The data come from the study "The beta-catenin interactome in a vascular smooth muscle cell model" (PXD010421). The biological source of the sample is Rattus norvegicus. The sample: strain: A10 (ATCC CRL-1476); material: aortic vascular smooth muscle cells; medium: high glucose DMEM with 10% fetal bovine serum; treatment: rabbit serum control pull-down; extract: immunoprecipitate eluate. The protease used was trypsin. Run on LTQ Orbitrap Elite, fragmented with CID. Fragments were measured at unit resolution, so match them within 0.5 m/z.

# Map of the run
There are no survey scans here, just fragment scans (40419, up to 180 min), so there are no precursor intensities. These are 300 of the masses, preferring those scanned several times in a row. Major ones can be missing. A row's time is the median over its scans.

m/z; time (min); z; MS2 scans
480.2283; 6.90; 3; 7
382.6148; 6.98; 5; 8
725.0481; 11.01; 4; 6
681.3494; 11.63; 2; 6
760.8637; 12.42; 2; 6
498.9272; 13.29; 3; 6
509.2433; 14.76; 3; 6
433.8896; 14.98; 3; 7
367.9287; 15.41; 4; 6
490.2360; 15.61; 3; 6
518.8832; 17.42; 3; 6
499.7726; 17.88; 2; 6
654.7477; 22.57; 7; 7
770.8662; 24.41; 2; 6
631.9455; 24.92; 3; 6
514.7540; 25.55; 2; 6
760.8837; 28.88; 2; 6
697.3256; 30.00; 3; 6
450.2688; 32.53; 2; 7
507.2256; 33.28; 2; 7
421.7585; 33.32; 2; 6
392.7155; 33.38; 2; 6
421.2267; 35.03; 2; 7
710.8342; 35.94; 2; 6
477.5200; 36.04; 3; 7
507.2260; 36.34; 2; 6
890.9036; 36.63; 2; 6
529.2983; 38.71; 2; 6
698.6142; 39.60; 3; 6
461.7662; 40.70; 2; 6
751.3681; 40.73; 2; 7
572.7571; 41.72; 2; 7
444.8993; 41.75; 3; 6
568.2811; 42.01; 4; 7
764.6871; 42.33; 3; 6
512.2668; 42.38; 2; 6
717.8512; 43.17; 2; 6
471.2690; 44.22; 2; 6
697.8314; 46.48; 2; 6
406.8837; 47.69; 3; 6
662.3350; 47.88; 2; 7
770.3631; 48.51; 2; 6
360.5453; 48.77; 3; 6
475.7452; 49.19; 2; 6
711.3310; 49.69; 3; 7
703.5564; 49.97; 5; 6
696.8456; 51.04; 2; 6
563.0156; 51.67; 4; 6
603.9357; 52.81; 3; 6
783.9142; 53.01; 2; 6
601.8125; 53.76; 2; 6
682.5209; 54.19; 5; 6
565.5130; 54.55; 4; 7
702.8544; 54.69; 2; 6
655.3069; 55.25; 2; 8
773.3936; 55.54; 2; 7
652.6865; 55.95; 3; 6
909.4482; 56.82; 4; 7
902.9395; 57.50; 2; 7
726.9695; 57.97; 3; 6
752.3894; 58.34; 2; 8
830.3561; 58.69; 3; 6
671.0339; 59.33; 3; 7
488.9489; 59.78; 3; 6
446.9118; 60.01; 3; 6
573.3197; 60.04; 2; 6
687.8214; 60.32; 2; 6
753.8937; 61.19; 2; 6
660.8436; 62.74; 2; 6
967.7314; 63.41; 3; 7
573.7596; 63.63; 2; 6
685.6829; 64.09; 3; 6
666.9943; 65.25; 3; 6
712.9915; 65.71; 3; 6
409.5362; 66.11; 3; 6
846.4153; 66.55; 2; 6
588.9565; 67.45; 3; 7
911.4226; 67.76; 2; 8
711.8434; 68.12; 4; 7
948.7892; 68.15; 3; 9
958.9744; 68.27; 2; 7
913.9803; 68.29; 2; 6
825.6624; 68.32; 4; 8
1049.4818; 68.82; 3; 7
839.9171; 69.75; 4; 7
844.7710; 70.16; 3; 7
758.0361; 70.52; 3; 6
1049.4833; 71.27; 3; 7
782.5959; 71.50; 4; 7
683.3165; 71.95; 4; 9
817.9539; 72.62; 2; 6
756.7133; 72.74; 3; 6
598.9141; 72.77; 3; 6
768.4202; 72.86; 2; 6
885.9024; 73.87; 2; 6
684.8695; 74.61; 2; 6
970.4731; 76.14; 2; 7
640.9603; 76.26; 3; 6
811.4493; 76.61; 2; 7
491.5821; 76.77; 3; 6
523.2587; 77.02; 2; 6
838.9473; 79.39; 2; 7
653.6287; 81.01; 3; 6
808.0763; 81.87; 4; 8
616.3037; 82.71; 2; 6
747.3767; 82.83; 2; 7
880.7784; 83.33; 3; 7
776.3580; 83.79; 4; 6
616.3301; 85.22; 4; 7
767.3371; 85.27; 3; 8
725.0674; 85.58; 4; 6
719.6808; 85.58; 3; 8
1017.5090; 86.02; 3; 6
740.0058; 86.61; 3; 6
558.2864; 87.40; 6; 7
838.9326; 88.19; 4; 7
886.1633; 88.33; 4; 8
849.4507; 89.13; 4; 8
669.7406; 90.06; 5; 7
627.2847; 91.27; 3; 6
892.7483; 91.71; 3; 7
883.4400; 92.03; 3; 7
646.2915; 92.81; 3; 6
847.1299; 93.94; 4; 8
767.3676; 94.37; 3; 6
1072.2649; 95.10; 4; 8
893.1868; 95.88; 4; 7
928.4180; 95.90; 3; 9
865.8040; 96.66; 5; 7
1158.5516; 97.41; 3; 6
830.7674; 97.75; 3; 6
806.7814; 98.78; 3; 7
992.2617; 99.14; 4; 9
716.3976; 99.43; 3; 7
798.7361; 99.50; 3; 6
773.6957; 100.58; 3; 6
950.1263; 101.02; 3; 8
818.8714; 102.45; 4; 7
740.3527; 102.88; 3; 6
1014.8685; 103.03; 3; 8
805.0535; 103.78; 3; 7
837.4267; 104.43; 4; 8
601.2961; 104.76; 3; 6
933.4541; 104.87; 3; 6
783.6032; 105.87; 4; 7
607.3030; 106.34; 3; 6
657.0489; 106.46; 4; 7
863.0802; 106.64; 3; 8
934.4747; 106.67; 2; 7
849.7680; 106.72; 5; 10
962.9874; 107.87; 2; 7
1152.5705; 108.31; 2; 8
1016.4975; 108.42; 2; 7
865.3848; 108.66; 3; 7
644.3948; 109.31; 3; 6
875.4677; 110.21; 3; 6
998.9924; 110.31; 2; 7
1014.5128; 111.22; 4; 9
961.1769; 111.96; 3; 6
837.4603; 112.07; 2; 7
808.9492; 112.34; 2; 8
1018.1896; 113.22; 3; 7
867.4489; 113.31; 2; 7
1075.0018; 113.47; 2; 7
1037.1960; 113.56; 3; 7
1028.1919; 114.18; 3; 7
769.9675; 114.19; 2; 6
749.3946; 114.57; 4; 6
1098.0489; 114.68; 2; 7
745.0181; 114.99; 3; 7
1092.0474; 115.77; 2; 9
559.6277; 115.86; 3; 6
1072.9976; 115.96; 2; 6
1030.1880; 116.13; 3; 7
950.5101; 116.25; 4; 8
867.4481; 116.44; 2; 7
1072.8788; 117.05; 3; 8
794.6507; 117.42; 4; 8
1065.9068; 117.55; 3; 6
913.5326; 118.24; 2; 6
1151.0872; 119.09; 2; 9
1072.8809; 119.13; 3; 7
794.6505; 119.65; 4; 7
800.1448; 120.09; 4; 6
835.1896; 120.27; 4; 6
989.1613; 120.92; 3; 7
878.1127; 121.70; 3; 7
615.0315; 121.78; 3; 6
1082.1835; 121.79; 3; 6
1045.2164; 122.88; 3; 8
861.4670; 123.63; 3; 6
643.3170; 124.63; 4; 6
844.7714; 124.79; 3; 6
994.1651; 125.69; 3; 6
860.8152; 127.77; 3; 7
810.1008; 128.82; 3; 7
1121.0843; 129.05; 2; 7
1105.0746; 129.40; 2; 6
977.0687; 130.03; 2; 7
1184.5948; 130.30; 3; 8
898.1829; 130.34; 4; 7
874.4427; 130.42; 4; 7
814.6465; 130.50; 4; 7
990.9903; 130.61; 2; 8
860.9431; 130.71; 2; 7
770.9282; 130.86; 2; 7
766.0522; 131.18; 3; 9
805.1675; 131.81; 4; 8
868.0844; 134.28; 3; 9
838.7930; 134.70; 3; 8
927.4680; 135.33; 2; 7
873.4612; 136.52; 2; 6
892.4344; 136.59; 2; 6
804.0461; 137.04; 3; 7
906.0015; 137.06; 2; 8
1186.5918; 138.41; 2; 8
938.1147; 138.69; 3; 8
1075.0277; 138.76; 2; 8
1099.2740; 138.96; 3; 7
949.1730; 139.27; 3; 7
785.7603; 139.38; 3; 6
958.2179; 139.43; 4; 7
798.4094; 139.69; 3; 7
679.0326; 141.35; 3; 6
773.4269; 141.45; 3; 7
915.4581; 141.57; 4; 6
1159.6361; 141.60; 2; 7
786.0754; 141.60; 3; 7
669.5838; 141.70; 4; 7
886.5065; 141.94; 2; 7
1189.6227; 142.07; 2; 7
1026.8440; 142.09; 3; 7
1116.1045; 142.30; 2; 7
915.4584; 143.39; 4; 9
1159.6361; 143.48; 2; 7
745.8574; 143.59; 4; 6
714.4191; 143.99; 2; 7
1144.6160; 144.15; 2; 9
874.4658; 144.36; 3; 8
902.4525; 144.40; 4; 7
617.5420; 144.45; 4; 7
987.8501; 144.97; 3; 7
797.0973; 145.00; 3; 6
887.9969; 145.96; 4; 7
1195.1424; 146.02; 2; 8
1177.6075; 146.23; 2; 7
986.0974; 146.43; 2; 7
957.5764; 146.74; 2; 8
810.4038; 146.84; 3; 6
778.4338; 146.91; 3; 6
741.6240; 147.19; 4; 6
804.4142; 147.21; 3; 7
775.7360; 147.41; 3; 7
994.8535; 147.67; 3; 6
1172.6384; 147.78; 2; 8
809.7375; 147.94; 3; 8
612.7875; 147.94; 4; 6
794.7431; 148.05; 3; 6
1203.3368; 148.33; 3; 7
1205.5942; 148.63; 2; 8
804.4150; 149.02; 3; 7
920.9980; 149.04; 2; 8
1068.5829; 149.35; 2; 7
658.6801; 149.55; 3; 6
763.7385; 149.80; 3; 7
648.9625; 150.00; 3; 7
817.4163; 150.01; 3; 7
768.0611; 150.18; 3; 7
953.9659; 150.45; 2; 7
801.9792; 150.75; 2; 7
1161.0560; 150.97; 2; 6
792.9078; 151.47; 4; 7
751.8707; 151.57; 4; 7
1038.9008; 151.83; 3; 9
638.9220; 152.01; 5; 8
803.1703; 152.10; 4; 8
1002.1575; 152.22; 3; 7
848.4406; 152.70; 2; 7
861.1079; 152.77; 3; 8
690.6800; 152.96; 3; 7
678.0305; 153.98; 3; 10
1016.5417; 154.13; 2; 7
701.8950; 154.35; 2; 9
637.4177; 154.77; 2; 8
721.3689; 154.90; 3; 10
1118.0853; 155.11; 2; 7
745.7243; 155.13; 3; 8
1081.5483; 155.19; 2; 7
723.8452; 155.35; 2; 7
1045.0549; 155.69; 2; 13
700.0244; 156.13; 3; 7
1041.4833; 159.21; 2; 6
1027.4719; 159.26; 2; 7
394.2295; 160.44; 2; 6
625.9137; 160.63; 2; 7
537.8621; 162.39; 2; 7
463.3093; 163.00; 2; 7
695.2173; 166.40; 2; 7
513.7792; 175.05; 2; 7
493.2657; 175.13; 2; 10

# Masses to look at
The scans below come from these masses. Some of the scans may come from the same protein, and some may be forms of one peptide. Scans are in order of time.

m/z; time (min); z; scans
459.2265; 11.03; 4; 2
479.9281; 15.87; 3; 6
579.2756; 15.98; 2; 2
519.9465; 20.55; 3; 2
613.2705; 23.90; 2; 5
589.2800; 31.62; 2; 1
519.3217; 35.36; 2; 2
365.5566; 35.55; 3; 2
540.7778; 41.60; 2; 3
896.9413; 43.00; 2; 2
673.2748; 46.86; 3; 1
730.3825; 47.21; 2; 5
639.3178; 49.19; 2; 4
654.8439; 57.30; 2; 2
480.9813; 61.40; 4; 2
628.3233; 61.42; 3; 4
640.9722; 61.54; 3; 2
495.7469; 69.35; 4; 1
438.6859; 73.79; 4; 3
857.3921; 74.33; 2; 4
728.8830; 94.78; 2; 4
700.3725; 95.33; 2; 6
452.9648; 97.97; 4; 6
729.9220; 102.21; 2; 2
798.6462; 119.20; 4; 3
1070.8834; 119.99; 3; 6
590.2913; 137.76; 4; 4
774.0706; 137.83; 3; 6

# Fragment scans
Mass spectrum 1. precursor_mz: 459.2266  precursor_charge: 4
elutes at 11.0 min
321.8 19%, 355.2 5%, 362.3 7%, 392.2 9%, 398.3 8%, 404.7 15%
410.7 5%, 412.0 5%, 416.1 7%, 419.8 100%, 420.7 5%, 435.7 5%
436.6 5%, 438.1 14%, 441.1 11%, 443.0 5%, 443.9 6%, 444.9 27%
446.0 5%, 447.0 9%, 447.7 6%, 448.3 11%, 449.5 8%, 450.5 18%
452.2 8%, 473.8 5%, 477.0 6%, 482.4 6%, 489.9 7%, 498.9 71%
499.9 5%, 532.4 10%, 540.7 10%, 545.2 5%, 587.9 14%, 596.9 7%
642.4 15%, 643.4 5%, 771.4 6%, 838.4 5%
Interpreted peaks: 321.8 is y5 2+, 419.8 is b7 2+, 450.5 is y7 2+, 498.9 is y8 2+, 532.4 is b9 2+, 545.2 is y4, 587.9 is b10-H2O 2+, 596.9 is b10 2+, 642.4 is y5, 643.4 is y5 13C, 771.4 is y6, 838.4 is b7
Peptide: (cam)-RGEEGHDPKEPEQLR (uncertain) or RGEEGH(cam)DPKEPEQLR (outside chance) or RGEE(cam)GHDPKEPEQLR (outside chance) or RGE(cam)EGHDPKEPEQLR (outside chance)
Same sequence; the site is what is uncertain.

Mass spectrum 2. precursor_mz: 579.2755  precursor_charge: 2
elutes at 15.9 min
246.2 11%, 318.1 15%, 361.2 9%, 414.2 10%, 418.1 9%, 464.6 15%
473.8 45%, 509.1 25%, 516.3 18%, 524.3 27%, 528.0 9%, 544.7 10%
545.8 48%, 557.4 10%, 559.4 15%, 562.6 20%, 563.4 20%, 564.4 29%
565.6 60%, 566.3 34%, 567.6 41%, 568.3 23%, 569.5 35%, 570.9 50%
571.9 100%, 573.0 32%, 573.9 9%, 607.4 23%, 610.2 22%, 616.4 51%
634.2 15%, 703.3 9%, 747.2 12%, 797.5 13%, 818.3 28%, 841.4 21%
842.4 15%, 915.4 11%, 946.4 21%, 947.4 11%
Interpreted peaks: no ion series assigned
Peptide: no confident match

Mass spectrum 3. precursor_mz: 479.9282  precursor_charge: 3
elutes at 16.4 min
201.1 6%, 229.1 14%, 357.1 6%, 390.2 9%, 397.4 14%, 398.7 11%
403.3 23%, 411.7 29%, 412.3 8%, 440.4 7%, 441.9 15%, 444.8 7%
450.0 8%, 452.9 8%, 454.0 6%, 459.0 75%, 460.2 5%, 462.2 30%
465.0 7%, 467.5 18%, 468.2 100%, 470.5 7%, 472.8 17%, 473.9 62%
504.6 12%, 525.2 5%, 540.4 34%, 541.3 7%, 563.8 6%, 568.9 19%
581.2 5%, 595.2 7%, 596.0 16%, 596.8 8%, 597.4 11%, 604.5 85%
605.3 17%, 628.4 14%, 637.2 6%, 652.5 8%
Interpreted peaks: 229.1 is y2-NH3, 357.1 is b6 2+, 411.7 is y8 2+, 473.9 is prec-H2O 3+, 568.9 is y11 2+, 597.4 is y5
Peptide: (cam)-EDSVKPGAHLTVK (outside chance) or ED(cam)SVKPGAHLTVK (outside chance) or E(cam)DSVKPGAHLTVK (outside chance) or EDSVKPGAH(cam)LTVK (outside chance)
Same sequence; the site is what is uncertain.

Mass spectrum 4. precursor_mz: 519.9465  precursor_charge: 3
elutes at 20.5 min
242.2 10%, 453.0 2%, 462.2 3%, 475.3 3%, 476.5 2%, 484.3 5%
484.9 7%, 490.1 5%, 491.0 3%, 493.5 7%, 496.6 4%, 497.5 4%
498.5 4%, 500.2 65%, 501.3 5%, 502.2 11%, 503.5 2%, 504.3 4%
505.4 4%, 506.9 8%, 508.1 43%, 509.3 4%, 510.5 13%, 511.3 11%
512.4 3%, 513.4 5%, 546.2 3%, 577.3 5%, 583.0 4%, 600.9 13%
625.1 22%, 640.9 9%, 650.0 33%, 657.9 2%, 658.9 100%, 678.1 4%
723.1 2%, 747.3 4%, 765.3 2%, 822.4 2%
Interpreted peaks: 242.2 is b2, 462.2 is y9 2+, 577.3 is y5, 650.0 is y13-H2O 2+, 658.9 is y13 2+, 765.3 is y7, 822.4 is y8
Peptide: LKPPAQTGSTSDSLR (secure)

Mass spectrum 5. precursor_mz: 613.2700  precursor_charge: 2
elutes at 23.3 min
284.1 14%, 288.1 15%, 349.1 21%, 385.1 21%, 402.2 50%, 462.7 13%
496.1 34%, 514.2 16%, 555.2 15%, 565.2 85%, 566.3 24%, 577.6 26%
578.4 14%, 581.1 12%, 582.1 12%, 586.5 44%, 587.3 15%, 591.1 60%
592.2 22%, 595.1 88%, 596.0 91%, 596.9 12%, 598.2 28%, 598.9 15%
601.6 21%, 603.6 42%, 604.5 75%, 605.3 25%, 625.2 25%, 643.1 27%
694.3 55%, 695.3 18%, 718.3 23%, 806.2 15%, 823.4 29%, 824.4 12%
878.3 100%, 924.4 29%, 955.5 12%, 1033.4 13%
Interpreted peaks: 284.1 is b2-H2O, 288.1 is y2, 385.1 is b3-H2O, 402.2 is y3, 462.7 is y7 2+, 514.2 is b4-H2O, 565.2 is y4, 566.3 is y4 13C, 604.5 is prec-H2O 2+, 694.3 is y5, 695.3 is y5 13C, 806.2 is b6-H2O, 823.4 is y6, 824.4 is y6 13C, 924.4 is y7, 1033.4 is b8-H2O
Peptide: (cam)-EDTEEYNLR (outside chance) or E(cam)DTEEYNLR (outside chance) or ED(cam)TEEYNLR (outside chance)
Same sequence; the site is what is uncertain.

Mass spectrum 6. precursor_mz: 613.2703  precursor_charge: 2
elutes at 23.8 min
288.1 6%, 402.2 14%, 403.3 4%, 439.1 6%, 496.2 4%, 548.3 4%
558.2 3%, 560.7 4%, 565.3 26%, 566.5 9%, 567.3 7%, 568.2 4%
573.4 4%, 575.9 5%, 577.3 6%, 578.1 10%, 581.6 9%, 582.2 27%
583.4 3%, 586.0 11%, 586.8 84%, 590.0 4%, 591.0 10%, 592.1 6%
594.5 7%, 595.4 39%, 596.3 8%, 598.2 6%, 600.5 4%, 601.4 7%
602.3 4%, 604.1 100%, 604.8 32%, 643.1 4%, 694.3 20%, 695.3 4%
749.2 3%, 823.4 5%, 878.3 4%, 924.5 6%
Interpreted peaks: 288.1 is y2, 402.2 is y3, 403.3 is y3 13C, 548.3 is y4-NH3, 565.3 is y4, 604.1 is prec-H2O 2+, 643.1 is b5-H2O, 694.3 is y5, 695.3 is y5 13C, 823.4 is y6, 924.5 is y7
Peptide: (cam)-EDTEEYNLR (uncertain) or E(cam)DTEEYNLR (outside chance) or ED(cam)TEEYNLR (outside chance)
Same sequence; the site is what is uncertain.

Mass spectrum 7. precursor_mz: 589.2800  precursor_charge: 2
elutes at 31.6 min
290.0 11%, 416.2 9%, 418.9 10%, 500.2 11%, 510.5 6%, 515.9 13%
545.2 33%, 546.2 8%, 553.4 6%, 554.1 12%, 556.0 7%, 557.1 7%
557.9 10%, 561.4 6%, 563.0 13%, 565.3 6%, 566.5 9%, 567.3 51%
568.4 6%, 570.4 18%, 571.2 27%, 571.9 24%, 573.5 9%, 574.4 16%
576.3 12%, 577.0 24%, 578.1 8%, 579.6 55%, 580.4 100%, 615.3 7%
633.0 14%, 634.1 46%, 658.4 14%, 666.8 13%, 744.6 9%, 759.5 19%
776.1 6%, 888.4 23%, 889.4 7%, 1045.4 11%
Interpreted peaks: 290.0 is b2, 416.2 is y3, 418.9 is b3, 500.2 is y8-H2O 2+, 545.2 is y4, 546.2 is y4 13C, 580.4 is prec-H2O 2+, 615.3 is b5-H2O, 658.4 is y5, 759.5 is y6, 888.4 is y7, 889.4 is y7 13C
Peptide: C(cam)EETIEQLR (secure)

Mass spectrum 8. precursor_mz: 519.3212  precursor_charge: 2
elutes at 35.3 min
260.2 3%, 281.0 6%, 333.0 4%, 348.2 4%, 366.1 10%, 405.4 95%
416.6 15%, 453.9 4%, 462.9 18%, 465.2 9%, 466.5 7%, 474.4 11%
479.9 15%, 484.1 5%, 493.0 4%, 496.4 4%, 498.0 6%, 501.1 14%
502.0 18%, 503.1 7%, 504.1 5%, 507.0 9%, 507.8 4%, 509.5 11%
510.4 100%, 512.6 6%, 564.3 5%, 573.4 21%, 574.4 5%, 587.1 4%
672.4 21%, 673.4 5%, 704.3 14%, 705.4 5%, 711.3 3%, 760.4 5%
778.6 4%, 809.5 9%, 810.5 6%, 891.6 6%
Interpreted peaks: 260.2 is y2, 348.2 is b3-H2O, 366.1 is b3, 405.4 is y7 2+, 462.9 is y8 2+, 465.2 is b4, 474.4 is y4, 510.4 is prec-H2O 2+, 564.3 is b5, 573.4 is y5, 574.4 is y5 13C, 672.4 is y6, 673.4 is y6 13C, 760.4 is b7-H2O, 778.6 is b7, 809.5 is y7, 810.5 is y7 13C, 891.6 is b8
Peptide: LDHVVTIIK (secure)

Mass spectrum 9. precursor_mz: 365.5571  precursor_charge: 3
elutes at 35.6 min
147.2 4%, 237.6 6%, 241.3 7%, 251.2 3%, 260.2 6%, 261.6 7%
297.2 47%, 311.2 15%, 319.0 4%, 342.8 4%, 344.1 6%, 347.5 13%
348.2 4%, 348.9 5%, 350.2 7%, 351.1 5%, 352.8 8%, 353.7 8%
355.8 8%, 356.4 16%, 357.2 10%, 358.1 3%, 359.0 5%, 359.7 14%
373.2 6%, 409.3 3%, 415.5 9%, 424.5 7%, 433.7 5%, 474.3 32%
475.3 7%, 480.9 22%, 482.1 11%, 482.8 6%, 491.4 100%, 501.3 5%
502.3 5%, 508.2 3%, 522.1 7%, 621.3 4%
Compared with scan 8, the neutral mass is about 57.02 Da heavier. Recurring here: that scan's y2 and y4. Moved by the same mass, divided by the ion's charge: scan 8's b4 to 522.1, b5 to 621.3, y7 2+ to 433.7, y8 2+ to 491.4.
Interpreted peaks: 147.2 is y1, 237.6 is y4 2+, 260.2 is y2, 261.6 is b4 2+, 311.2 is b5 2+, 359.7 is prec-H2O 3+, 373.2 is y3, 433.7 is y7 2+, 474.3 is y4, 475.3 is y4 13C, 491.4 is y8 2+, 522.1 is b4, 621.3 is b5
Peptide: LDH(cam)VVTIIK (uncertain)

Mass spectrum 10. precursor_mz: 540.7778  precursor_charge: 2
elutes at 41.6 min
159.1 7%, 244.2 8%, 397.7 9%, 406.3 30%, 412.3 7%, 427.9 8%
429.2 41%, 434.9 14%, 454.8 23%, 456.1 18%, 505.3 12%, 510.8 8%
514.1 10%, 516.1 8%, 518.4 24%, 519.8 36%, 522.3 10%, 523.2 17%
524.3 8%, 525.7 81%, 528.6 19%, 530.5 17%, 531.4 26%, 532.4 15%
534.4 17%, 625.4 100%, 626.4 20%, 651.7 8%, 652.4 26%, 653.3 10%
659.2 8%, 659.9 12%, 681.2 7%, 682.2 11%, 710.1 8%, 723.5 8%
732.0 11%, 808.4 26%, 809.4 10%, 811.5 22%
Interpreted peaks: 159.1 is immonium W, 406.3 is y7 2+, 412.3 is y4-NH3, 429.2 is y4, 454.8 is y8 2+, 456.1 is b3, 625.4 is y6, 626.4 is y6 13C, 652.4 is b5, 653.3 is b5 13C, 811.5 is y7
Peptide: (cam)-DPWPVPQGK (favoured) or D(cam)PWPVPQGK (outside chance)
Same sequence; the site is what is uncertain.

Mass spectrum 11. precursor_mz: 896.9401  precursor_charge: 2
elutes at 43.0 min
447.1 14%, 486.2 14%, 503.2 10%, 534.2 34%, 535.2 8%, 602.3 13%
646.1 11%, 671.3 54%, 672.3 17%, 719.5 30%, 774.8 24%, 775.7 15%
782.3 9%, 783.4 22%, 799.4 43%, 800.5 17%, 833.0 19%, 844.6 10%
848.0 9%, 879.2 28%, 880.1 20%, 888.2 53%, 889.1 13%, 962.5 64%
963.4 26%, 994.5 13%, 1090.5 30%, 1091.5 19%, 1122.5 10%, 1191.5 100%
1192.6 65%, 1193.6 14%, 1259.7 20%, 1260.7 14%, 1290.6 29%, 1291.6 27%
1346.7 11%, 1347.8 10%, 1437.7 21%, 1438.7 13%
Interpreted peaks: 447.1 is y4, 486.2 is b5-NH3, 503.2 is b5, 534.2 is y5, 535.2 is y5 13C, 602.3 is b6, 646.1 is y11 2+, 671.3 is y6, 672.3 is y6 13C, 719.5 is y12 2+, 782.3 is y7-NH3, 783.4 is y13 2+, 799.4 is y7, 800.5 is y7 13C, 833.0 is y14 2+, 888.2 is prec-H2O 2+, 962.5 is y8, 963.4 is y8 13C, 994.5 is b9, 1090.5 is y9, 1091.5 is y9 13C, 1122.5 is b10, 1191.5 is y10, 1192.6 is y10 13C, 1259.7 is b11, 1260.7 is b11 13C, 1290.6 is y11, 1291.6 is y11 13C, 1346.7 is b12, 1347.8 is b12 13C, 1437.7 is y12, 1438.7 is y12 13C
Peptide: GAVQFVTQYQHSSGQR (secure)

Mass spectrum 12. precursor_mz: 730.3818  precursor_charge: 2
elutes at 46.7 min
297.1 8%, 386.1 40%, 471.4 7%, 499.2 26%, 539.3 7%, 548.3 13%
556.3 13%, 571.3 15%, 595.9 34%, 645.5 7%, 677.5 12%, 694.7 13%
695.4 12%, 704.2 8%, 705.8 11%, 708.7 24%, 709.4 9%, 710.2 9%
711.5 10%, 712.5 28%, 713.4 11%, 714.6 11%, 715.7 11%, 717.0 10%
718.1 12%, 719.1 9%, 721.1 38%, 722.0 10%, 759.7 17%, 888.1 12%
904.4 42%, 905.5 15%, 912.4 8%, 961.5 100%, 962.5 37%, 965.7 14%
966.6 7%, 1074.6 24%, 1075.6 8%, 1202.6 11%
Interpreted peaks: 297.1 is b3-H2O, 386.1 is b4, 471.4 is a5, 499.2 is b5, 539.3 is b6-NH3, 548.3 is y5, 556.3 is b6, 645.5 is y13 2+, 721.1 is prec-H2O 2+, 904.4 is y8, 905.5 is y8 13C, 912.4 is b9, 961.5 is y9, 962.5 is y9 13C, 1074.6 is y10, 1075.6 is y10 13C, 1202.6 is y12
Peptide: (cam)-ISGAIGPC(cam)VSLNSK (uncertain)

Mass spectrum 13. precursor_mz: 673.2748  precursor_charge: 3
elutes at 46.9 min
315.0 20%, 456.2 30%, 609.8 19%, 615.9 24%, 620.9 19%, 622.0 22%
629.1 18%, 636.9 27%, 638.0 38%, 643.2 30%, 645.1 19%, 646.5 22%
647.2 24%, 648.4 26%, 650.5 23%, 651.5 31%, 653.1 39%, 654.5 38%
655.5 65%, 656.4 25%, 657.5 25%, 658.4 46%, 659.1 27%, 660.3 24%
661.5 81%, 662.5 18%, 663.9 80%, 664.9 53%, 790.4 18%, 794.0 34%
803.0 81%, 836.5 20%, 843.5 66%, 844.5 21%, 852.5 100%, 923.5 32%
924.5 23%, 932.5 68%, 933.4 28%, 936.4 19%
Interpreted peaks: 315.0 is b3, 638.0 is y11 2+, 803.0 is y14 2+, 836.5 is y7, 843.5 is b16 2+, 852.5 is y15 2+, 932.5 is y16 2+, 936.4 is b17 2+
Peptide: GPC(cam)VSENEIGTGGTC(cam)QWK + a calcium ion in place of two protons (+37.947 Da) (site open) (uncertain)

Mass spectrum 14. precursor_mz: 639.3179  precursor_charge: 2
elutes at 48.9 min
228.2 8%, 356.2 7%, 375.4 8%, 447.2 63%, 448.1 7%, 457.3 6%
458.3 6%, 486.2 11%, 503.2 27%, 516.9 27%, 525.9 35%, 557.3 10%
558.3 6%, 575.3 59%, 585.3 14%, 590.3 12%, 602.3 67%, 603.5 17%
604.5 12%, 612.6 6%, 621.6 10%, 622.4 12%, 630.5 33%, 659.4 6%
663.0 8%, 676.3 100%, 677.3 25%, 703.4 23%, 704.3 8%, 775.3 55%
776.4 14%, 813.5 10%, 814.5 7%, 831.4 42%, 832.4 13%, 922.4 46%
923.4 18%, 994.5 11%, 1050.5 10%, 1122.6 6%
Compared with scan 11, the neutral mass is about 515.24 Da lighter. Shared peaks include scan 11's b5, b6, b9 and b10. Shifted by that mass: scan 11's b12 to 831.4 (b8 here), y8 to 447.2 (y3 here), y9 to 575.3 (y4 here), y10 to 676.3 (y5 here), y11 to 775.3 (y6 here).
Interpreted peaks: 228.2 is b3, 356.2 is b4, 447.2 is y3, 448.1 is y3 13C, 486.2 is b5-NH3, 503.2 is b5, 516.9 is y8-H2O 2+, 525.9 is y8 2+, 557.3 is y4-H2O, 575.3 is y4, 585.3 is b6-NH3, 602.3 is b6, 603.5 is b6 13C, 630.5 is prec-H2O 2+, 659.4 is y5-NH3, 676.3 is y5, 677.3 is y5 13C, 703.4 is b7, 704.3 is b7 13C, 775.3 is y6, 776.4 is y6 13C, 813.5 is b8-H2O, 831.4 is b8, 832.4 is b8 13C, 922.4 is y7, 923.4 is y7 13C, 994.5 is b9, 1050.5 is y8, 1122.6 is b10
Peptide: GAVQFVTQYQH (secure)

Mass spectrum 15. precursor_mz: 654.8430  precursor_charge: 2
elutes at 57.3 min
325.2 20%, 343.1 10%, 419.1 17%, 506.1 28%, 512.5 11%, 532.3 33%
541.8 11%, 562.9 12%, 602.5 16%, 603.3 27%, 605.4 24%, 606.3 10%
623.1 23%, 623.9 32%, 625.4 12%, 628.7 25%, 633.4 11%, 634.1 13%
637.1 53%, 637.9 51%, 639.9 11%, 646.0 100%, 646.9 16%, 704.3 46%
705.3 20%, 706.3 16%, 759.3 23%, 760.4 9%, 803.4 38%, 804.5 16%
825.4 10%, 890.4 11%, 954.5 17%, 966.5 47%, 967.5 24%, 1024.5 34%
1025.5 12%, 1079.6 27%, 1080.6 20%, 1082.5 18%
Interpreted peaks: 325.2 is b3-H2O, 343.1 is b3, 419.1 is y3, 506.1 is b4, 532.3 is y4, 603.3 is y5, 605.4 is b5, 606.3 is b5 13C, 646.0 is prec-H2O 2+, 704.3 is y6, 705.3 is y6 13C, 759.3 is b7-H2O, 760.4 is b7-H2O 13C, 803.4 is y7, 804.5 is y7 13C, 890.4 is b8, 966.5 is y8, 967.5 is y8 13C, 1079.6 is y9, 1080.6 is y9 13C
Peptide: (cam)-ATLYVTAIEDR (favoured)

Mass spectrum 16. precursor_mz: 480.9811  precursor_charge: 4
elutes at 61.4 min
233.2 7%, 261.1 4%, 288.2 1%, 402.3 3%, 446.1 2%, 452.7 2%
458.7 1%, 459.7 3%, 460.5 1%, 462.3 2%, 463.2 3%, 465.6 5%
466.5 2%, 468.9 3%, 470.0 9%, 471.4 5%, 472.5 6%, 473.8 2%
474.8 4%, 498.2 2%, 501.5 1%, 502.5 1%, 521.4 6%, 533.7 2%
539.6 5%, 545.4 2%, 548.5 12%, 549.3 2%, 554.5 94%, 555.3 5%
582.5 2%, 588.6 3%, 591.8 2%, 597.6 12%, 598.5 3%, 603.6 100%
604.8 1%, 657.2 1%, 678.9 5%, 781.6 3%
Interpreted peaks: 233.2 is a2, 261.1 is b2, 402.3 is y3, 548.5 is y14-H2O 3+ or y4-NH3, 554.5 is y14 3+, 597.6 is y15-H2O 3+, 603.6 is y15 3+ or y9 2+, 678.9 is b12 2+, 781.6 is y13 2+
Peptide: IFVGGIKEDTEEYNLR, carrying a calcium ion in place of two protons (+37.947 Da) at an undetermined site (probable)

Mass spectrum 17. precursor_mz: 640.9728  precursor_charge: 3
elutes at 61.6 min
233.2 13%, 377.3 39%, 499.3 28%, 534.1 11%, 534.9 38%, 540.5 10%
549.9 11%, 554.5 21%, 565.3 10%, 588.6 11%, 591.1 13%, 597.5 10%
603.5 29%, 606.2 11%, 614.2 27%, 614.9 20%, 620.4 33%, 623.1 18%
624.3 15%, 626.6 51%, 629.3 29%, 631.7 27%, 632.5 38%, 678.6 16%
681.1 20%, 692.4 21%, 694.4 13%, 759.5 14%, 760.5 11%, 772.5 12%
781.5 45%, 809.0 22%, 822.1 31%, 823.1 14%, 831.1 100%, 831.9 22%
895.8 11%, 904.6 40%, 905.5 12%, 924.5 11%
Interpreted peaks: 233.2 is a2, 499.3 is b9 2+, 549.9 is b10 2+, 554.5 is y14 3+, 565.3 is y4, 603.5 is y15 3+ or y9 2+, 614.2 is b11 2+, 694.4 is y5, 781.5 is y13 2+, 822.1 is y14-H2O 2+, 831.1 is y14 2+, 904.6 is y15 2+, 924.5 is y7
Peptide: IFVGGIKEDTEEYNLR with a calcium ion in place of two protons (+37.947 Da) (unlocalised) (probable)

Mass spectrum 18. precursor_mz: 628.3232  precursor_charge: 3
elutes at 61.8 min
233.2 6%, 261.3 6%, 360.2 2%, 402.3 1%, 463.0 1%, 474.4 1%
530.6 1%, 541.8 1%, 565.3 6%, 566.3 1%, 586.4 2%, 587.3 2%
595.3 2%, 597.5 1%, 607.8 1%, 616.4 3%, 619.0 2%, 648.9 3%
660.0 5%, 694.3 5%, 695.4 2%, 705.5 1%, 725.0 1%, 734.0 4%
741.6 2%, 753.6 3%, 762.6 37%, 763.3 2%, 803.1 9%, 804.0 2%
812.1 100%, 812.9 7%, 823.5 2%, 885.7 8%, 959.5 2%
Relative to scan 16, this peptide measures about 37.95 Da lighter. Shared peaks include scan 16's b2. Moved by the same mass, divided by the ion's charge: that scan's b12 2+ to 660.0, y13 2+ to 762.6.
Interpreted peaks: 233.2 is a2, 261.3 is b2, 360.2 is b3, 565.3 is y4, 566.3 is y4 13C, 586.4 is b11-H2O 2+, 595.3 is b11 2+, 648.9 is y10 2+, 660.0 is b12 2+, 694.3 is y5, 695.4 is y5 13C, 734.0 is y12 2+, 753.6 is y13-H2O 2+, 762.6 is y13 2+, 803.1 is y14-H2O 2+, 812.1 is y14 2+, 885.7 is y15 2+, 959.5 is b9
Peptide: IFVGGIKEDTEEYNLR (secure)

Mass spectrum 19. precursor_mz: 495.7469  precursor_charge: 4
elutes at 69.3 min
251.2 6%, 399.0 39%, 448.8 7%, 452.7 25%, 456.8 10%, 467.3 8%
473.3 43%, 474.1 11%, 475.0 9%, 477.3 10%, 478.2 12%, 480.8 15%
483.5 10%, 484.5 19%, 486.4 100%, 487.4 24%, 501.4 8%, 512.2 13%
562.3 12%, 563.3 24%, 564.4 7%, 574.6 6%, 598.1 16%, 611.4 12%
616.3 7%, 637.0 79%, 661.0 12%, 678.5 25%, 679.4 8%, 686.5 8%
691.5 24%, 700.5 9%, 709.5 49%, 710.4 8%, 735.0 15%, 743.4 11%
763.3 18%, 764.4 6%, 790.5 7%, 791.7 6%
Interpreted peaks: 251.2 is b2, 399.0 is y3, 473.3 is y12 3+, 477.3 is y8 2+, 512.2 is y4, 563.3 is b5, 564.4 is b5 13C, 611.4 is y10 2+, 661.0 is y11 2+, 678.5 is b12 2+, 709.5 is y12 2+, 735.0 is b13 2+
Peptide: HLLQAPVDDAQEILHSR, carrying a calcium ion in place of two protons (+37.947 Da) at an undetermined site (probable)

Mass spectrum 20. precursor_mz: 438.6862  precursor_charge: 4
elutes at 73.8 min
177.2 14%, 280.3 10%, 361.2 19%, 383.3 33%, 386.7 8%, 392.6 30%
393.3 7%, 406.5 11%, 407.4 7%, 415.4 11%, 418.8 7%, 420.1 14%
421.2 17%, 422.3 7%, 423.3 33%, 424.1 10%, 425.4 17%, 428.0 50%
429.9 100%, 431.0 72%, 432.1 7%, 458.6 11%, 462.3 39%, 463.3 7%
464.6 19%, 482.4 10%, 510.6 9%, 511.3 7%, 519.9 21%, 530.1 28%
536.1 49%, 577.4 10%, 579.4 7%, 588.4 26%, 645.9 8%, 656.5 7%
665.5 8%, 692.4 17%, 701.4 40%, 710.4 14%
Interpreted peaks: 177.2 is a2, 361.2 is y3, 415.4 is y7 2+, 423.3 is b4, 462.3 is y4, 463.3 is y4 13C, 519.9 is b9 2+, 577.4 is y5, 579.4 is b10-H2O 2+, 588.4 is b10 2+, 645.9 is b11 2+, 656.5 is y11-H2O 2+, 665.5 is y11 2+
Peptide: GFAFVTFDDHDTVDK with a calcium ion in place of two protons (+37.947 Da); the site is not settled (uncertain)

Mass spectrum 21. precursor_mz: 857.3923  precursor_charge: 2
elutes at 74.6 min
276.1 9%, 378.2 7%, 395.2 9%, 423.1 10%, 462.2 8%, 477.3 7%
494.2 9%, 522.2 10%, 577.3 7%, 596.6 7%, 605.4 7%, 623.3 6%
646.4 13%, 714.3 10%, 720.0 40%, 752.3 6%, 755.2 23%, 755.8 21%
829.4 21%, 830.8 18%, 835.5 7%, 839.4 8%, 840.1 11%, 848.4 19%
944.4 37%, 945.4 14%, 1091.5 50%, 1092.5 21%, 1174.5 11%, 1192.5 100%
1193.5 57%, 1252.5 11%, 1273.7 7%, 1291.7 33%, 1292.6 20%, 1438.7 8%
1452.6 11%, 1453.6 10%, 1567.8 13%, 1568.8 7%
Interpreted peaks: 276.1 is b3, 395.2 is a4, 423.1 is b4, 462.2 is y4, 494.2 is a5, 522.2 is b5, 577.3 is y5, 596.6 is y10 2+, 605.4 is b6-H2O, 623.3 is b6, 646.4 is y11 2+, 714.3 is y6, 720.0 is y12 2+, 752.3 is b7-H2O, 755.8 is y13 2+, 829.4 is y7, 848.4 is prec-H2O 2+, 944.4 is y8, 945.4 is y8 13C, 1091.5 is y9, 1092.5 is y9 13C, 1174.5 is y10-H2O, 1192.5 is y10, 1193.5 is y10 13C, 1252.5 is b11, 1273.7 is y11-H2O, 1291.7 is y11, 1292.6 is y11 13C, 1438.7 is y12, 1452.6 is b13, 1453.6 is b13 13C, 1567.8 is b14, 1568.8 is b14 13C
Peptide: GFAFVTFDDHDTVDK (secure)

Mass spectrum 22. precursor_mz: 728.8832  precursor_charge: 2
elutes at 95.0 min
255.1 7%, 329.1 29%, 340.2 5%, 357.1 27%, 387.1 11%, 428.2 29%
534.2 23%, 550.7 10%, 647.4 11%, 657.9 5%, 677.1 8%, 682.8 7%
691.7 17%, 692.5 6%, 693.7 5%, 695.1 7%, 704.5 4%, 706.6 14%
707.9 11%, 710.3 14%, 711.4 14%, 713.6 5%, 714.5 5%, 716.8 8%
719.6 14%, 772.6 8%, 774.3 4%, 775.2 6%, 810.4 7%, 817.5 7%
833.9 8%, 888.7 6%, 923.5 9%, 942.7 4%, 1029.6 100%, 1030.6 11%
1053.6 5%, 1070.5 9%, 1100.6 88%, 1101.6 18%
Interpreted peaks: 329.1 is a2, 340.2 is b2-NH3, 357.1 is b2, 387.1 is y3, 428.2 is b3, 534.2 is y4, 550.7 is y10 2+, 647.4 is y5, 810.4 is b7, 817.5 is y7, 923.5 is b8, 1029.6 is y9, 1030.6 is y9 13C, 1070.5 is b9, 1100.6 is y10, 1101.6 is y10 13C
Peptide: (cam)-WLAPDGLIFPDR (favoured)

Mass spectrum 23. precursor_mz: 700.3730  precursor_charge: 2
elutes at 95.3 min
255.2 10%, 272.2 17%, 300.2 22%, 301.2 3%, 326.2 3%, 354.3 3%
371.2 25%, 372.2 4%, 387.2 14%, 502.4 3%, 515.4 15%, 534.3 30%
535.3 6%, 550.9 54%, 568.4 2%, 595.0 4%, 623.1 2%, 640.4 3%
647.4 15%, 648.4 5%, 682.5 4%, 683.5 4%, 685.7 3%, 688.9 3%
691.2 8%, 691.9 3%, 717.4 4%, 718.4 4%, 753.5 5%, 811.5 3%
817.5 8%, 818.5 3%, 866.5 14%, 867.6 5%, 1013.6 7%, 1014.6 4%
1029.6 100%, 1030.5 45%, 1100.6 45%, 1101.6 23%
Interpreted peaks: 272.2 is a2, 300.2 is b2, 371.2 is b3, 372.2 is b3 13C, 387.2 is y3, 515.4 is y9 2+, 534.3 is y4, 535.3 is y4 13C, 550.9 is y10 2+, 640.4 is b6, 647.4 is y5, 648.4 is y5 13C, 691.2 is prec-H2O 2+, 753.5 is b7, 817.5 is y7, 818.5 is y7 13C, 866.5 is b8, 867.6 is b8 13C, 1013.6 is b9, 1014.6 is b9 13C, 1029.6 is y9, 1030.5 is y9 13C, 1100.6 is y10, 1101.6 is y10 13C
Peptide: WLAPDGLIFPDR (secure)

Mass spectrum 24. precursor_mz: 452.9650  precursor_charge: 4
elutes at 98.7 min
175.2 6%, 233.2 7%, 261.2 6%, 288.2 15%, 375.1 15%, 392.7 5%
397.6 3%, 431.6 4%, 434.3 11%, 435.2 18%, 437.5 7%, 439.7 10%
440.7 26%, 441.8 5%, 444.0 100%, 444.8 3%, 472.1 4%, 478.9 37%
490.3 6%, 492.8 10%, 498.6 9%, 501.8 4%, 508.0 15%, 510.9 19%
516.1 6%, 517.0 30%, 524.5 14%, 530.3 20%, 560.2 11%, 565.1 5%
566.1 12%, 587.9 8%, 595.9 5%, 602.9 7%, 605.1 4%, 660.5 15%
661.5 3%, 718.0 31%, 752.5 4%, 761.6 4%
Interpreted peaks: 175.2 is y1, 233.2 is a2, 261.2 is b2, 288.2 is y2, 375.1 is y3, 478.9 is y8-H2O 2+, 490.3 is y4, 524.5 is b10-H2O 2+, 605.1 is y10 2+, 660.5 is b12 2+ or a7, 718.0 is b13 2+, 752.5 is b14-H2O 2+, 761.6 is b14 2+
Peptide: LFIGGLSFETTDDSLR and a calcium ion in place of two protons (+37.947 Da), position not fixed by the fragments (probable)

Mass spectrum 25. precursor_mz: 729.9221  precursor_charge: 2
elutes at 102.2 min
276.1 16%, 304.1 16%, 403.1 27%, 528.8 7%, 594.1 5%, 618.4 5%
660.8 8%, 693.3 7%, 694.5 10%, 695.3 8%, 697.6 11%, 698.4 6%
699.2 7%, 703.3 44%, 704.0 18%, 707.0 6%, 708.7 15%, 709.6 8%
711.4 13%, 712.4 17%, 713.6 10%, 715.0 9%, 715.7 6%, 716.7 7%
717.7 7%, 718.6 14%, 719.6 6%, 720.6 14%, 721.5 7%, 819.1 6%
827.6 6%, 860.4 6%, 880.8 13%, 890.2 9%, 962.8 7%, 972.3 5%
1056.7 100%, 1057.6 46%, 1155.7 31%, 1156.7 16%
Interpreted peaks: no ion series assigned
Peptide: unidentified

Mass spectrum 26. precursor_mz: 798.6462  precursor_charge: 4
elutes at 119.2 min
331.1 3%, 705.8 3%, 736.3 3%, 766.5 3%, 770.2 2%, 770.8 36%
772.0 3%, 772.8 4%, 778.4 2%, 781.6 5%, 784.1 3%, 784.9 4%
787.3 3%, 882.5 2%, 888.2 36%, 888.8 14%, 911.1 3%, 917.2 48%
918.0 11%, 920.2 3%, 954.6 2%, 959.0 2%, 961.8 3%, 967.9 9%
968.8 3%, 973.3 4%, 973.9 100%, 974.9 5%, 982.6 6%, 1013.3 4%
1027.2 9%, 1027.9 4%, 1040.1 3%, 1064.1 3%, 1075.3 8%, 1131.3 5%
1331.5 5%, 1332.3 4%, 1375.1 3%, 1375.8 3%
Interpreted peaks: no ion series assigned
Peptide: not identified

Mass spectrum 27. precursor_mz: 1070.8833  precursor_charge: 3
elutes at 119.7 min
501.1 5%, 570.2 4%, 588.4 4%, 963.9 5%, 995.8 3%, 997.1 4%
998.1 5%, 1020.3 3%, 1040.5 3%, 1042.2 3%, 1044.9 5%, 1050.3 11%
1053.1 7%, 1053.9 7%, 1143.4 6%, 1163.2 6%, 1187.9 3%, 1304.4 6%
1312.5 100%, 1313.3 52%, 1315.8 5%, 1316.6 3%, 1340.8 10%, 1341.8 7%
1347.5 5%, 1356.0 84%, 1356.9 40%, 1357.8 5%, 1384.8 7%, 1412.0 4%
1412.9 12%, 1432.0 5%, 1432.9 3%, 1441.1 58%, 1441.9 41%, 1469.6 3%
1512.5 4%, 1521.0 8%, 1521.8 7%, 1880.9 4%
Interpreted peaks: 501.1 is b4, 570.2 is b5-H2O, 1020.3 is y18 2+, 1312.5 is y24 2+, 1356.0 is y25 2+, 1441.1 is y27 2+, 1521.0 is y28 2+
Peptide: (cam)-IC(cam)GLSPTTTLAIYFEVVNQHNAPIPQGGR (outside chance)

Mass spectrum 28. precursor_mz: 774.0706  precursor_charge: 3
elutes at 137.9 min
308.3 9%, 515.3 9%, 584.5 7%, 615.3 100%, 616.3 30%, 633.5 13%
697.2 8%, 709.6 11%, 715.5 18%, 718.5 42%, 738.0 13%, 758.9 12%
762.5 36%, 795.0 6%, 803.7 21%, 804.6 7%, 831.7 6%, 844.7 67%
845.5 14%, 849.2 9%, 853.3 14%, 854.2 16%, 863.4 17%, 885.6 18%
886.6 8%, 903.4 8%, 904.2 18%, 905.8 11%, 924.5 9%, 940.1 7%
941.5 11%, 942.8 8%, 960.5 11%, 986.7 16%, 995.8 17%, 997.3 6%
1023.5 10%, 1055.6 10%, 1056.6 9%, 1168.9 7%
Interpreted peaks: 308.3 is y6 2+, 515.3 is b6, 584.5 is b7-H2O, 615.3 is y6, 616.3 is y6 13C, 633.5 is y11 2+, 697.2 is b8-H2O, 715.5 is b8, 718.5 is y13 2+, 758.9 is y14-H2O 2+, 762.5 is y7, 803.7 is y15 2+, 844.7 is b17-H2O 2+, 845.5 is y8-H2O, 853.3 is b17 2+, 863.4 is y8, 885.6 is b10, 886.6 is b10 13C, 903.4 is y17 2+, 924.5 is b11-H2O, 960.5 is y18 2+, 986.7 is y19-H2O 2+, 995.8 is y19 2+, 1023.5 is y9, 1055.6 is b12, 1168.9 is b13
Peptide: SSGVALSIAVGLLEC(cam)TFPNTGAR (secure)

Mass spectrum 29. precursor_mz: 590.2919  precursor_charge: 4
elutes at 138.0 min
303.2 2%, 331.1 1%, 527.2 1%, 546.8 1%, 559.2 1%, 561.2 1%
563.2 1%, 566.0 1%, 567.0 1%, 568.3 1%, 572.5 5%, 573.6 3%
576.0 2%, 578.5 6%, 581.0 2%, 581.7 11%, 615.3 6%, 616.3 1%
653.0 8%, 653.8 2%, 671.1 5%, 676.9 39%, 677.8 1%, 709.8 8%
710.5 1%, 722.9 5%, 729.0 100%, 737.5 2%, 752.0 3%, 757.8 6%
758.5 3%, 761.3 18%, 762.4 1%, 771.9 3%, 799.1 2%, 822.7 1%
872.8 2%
Interpreted peaks: 303.2 is y3, 576.0 is b13-H2O 2+, 615.3 is y6, 616.3 is y6 13C, 758.5 is a9
Peptide: SSGVALSIAVGLLEC(cam)TFPNTGAR, carrying a calcium ion in place of two protons (+37.947 Da) at an undetermined site (uncertain)

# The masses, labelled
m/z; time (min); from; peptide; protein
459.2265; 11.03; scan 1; (cam)-RGEEGHDPKEPEQLR (only a guess); Hnrnpa3, if the peptide is right
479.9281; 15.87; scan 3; (cam)-EDSVKPGAHLTVK (only a guess); Hnrnpa3, if the peptide is right
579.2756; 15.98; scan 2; unknown; -
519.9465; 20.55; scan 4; LKPPAQTGSTSDSLR; Ashwin (Q5RJT0)
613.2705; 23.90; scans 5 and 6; (cam)-EDTEEYNLR (uncertain); Hnrnpa3, if the peptide is right
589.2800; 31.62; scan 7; C(cam)EETIEQLR; Zcchc8
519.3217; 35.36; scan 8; LDHVVTIIK; Prmt1
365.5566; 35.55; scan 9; LDH(cam)VVTIIK (uncertain); Prmt1, if the peptide is right
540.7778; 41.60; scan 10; (cam)-DPWPVPQGK (site uncertain); Sec23a
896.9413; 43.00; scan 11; GAVQFVTQYQHSSGQR; Sec23a
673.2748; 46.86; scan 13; GPC(cam)VSENEIGTGGTC(cam)QWK, carrying a calcium ion in place of two protons (+37.947 Da) at an undetermined site (only a guess); Sec23a, if the peptide is right
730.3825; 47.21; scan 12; (cam)-ISGAIGPC(cam)VSLNSK (only a guess); Sec23a, if the peptide is right
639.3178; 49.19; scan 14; GAVQFVTQYQH; Sec23a
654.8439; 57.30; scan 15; (cam)-ATLYVTAIEDR (uncertain); Prmt1, if the peptide is right
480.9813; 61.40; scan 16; IFVGGIKEDTEEYNLR with a calcium ion in place of two protons (+37.947 Da); the site is not settled; Hnrnpa3
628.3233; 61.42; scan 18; IFVGGIKEDTEEYNLR; Hnrnpa3
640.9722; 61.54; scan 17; IFVGGIKEDTEEYNLR + a calcium ion in place of two protons (+37.947 Da) (site open); Hnrnpa3
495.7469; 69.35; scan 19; HLLQAPVDDAQEILHSR with a calcium ion in place of two protons (+37.947 Da); the site is not settled; Sec23a
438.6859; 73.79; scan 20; GFAFVTFDDHDTVDK, carrying a calcium ion in place of two protons (+37.947 Da) at an undetermined site (only a guess); Hnrnpa3, if the peptide is right
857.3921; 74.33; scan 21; GFAFVTFDDHDTVDK; Hnrnpa3
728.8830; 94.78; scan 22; (cam)-WLAPDGLIFPDR (uncertain); Prmt1, if the peptide is right
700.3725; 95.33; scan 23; WLAPDGLIFPDR; Prmt1
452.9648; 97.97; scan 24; LFIGGLSFETTDDSLR and a calcium ion in place of two protons (+37.947 Da), position not fixed by the fragments; Hnrnpa3
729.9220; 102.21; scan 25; unknown; -
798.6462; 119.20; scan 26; unknown; -
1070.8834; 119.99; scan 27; (cam)-IC(cam)GLSPTTTLAIYFEVVNQHNAPIPQGGR (only a guess); Sec23a, if the peptide is right
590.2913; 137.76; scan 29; SSGVALSIAVGLLEC(cam)TFPNTGAR + a calcium ion in place of two protons (+37.947 Da) (site open) (only a guess); Sec23a, if the peptide is right
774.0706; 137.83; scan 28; SSGVALSIAVGLLEC(cam)TFPNTGAR; Sec23a

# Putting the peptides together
- Scans 8 and 23: 2 peptides of Protein arginine N-methyltransferase 1 (Prmt1, Q63009). These scans cover residues 117-125 and 166-177 of its 353 residues. Scans 9, 15 and 22 may belong here too.
- Scans 10, 11, 14, 19 and 28: 5 peptides of Protein transport protein SEC23 (Sec23a, F7F6X6). These scans cover residues 250-258, 263-285, 477-492 and 683-699 of its 765 residues. Scans 12, 13, 27 and 29 may belong here too.
- Scans 16, 17, 18, 21 and 24: 3 peptides of Heterogeneous nuclear ribonucleoprotein A3 (Hnrnpa3, Q6URK4). These scans cover residues 37-52, 128-143 and 168-182 of its 379 residues. Scans 1, 3, 5, 6 and 20 may belong here too.